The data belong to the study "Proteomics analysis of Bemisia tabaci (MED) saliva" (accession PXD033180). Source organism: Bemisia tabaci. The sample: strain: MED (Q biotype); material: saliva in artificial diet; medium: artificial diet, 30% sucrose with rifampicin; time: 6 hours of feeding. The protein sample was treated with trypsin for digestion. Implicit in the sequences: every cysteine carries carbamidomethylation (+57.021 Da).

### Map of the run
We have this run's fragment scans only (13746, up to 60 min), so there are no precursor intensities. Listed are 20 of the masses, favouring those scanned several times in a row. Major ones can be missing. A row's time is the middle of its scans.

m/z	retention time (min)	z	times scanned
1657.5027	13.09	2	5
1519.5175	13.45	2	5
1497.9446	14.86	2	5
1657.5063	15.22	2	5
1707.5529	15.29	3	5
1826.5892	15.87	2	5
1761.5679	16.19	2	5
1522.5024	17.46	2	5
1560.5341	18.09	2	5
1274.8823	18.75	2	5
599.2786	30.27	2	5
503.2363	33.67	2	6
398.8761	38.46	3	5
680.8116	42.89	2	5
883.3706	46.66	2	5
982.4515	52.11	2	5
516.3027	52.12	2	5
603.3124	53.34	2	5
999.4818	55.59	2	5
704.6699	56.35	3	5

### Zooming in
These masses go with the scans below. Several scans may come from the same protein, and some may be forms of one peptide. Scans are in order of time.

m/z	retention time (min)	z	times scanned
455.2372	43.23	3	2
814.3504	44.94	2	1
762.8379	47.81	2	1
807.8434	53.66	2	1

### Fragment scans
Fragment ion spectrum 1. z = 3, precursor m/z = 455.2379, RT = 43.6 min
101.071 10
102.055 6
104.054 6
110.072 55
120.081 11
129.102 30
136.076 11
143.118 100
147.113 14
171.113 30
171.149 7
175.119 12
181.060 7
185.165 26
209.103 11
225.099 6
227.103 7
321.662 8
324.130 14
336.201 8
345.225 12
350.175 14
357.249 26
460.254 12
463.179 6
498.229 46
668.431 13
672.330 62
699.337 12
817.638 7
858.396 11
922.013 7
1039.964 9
Interpreted peaks:
175.119  y1
345.225  y3
460.254  y4
672.330  y6
858.396  y8
498.229  y9(2+)
171.113  b2
143.118  a2
209.103  internal HA
324.130  internal HAD
336.201  internal VVH
110.072  Imm-H
Top hit: AVVVHADPDDLGR (0.99)
Protein: Superoxide dismutase [Cu-Zn] (BEMITA_LOCUS12820, A0A9P0ALV4)

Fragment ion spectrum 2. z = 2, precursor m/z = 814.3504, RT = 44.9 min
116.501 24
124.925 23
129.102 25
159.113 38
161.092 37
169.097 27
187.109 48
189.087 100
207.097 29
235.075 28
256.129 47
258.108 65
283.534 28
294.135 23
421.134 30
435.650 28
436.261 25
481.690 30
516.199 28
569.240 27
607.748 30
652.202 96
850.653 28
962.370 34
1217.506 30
Interpreted peaks:
207.097  y2
294.135  y3
235.075  b2
421.134  b4
652.202  b6
962.370  b9
189.087  y2-18
1217.506  b12-18
Top hit: M[Oxidation]SGECAPNVSVSVSTS (0.90)

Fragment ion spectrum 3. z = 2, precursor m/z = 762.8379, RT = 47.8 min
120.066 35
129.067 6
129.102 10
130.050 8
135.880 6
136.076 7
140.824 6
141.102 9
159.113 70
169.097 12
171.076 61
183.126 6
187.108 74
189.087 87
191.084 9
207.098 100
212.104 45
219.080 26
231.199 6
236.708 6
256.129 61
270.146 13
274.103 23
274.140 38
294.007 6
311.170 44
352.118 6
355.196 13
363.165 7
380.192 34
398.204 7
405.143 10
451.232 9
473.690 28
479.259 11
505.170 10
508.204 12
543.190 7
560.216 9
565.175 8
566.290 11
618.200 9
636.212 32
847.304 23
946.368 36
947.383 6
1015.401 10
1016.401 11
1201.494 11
Interpreted peaks:
120.066  y1
207.098  y2
219.080  b2
405.143  b4
565.175  b5
636.212  b6
847.304  b8
946.368  b9
189.087  y2-18
618.200  b6-18
1015.401  b10-18
1201.494  b12-18
191.084  a2
256.129  internal SVS-18
274.103  internal SGE
274.140  internal SVS
311.170  internal PNV
398.204  internal PNVS
1016.401  b10-18 M+1
Top hit: MSGECAPNVSVSVST (0.99)

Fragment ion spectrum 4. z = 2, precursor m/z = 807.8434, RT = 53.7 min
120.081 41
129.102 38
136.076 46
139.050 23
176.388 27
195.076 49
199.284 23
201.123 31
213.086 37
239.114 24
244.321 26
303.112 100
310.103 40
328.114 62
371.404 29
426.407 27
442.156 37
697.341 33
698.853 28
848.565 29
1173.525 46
Interpreted peaks:
303.112  y2
1173.525  y10
442.156  b4
239.114  y2-64
195.076  b2-17
310.103  b3-17
328.114  internal PDD
Top hit: NPDDPDTVDVIMHM[Oxidation] (0.40) or NPDDPDTVDVIMH[Oxidation]M (0.15) or NPDDPDTVDVIM[Oxidation]HM (0.05) or something unlisted (0.40)
These differ only in where the modification sits.

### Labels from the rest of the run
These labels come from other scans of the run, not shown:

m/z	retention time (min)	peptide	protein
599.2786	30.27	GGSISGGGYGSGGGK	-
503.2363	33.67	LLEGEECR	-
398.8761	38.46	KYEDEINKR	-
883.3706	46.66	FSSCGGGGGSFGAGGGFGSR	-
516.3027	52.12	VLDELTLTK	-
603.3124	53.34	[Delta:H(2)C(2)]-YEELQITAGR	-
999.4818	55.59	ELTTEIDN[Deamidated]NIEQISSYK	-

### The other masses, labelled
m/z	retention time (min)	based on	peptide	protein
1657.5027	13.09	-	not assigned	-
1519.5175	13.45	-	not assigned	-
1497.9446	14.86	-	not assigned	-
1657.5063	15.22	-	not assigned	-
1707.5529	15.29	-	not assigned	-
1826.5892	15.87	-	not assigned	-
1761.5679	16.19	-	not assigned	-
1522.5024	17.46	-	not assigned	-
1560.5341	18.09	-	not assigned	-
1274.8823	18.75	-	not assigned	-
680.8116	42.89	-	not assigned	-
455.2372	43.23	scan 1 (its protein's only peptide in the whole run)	AVVVHADPDDLGR	Superoxide dismutase [Cu-Zn] (A0A9P0ALV4) (rests on one peptide)
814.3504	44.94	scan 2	M[Oxidation]SGECAPNVSVSVSTS	-
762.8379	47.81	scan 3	MSGECAPNVSVSVST	-
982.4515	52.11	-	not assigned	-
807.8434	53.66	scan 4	NPDDPDTVDVIMHM[Oxidation] (only a guess)	-
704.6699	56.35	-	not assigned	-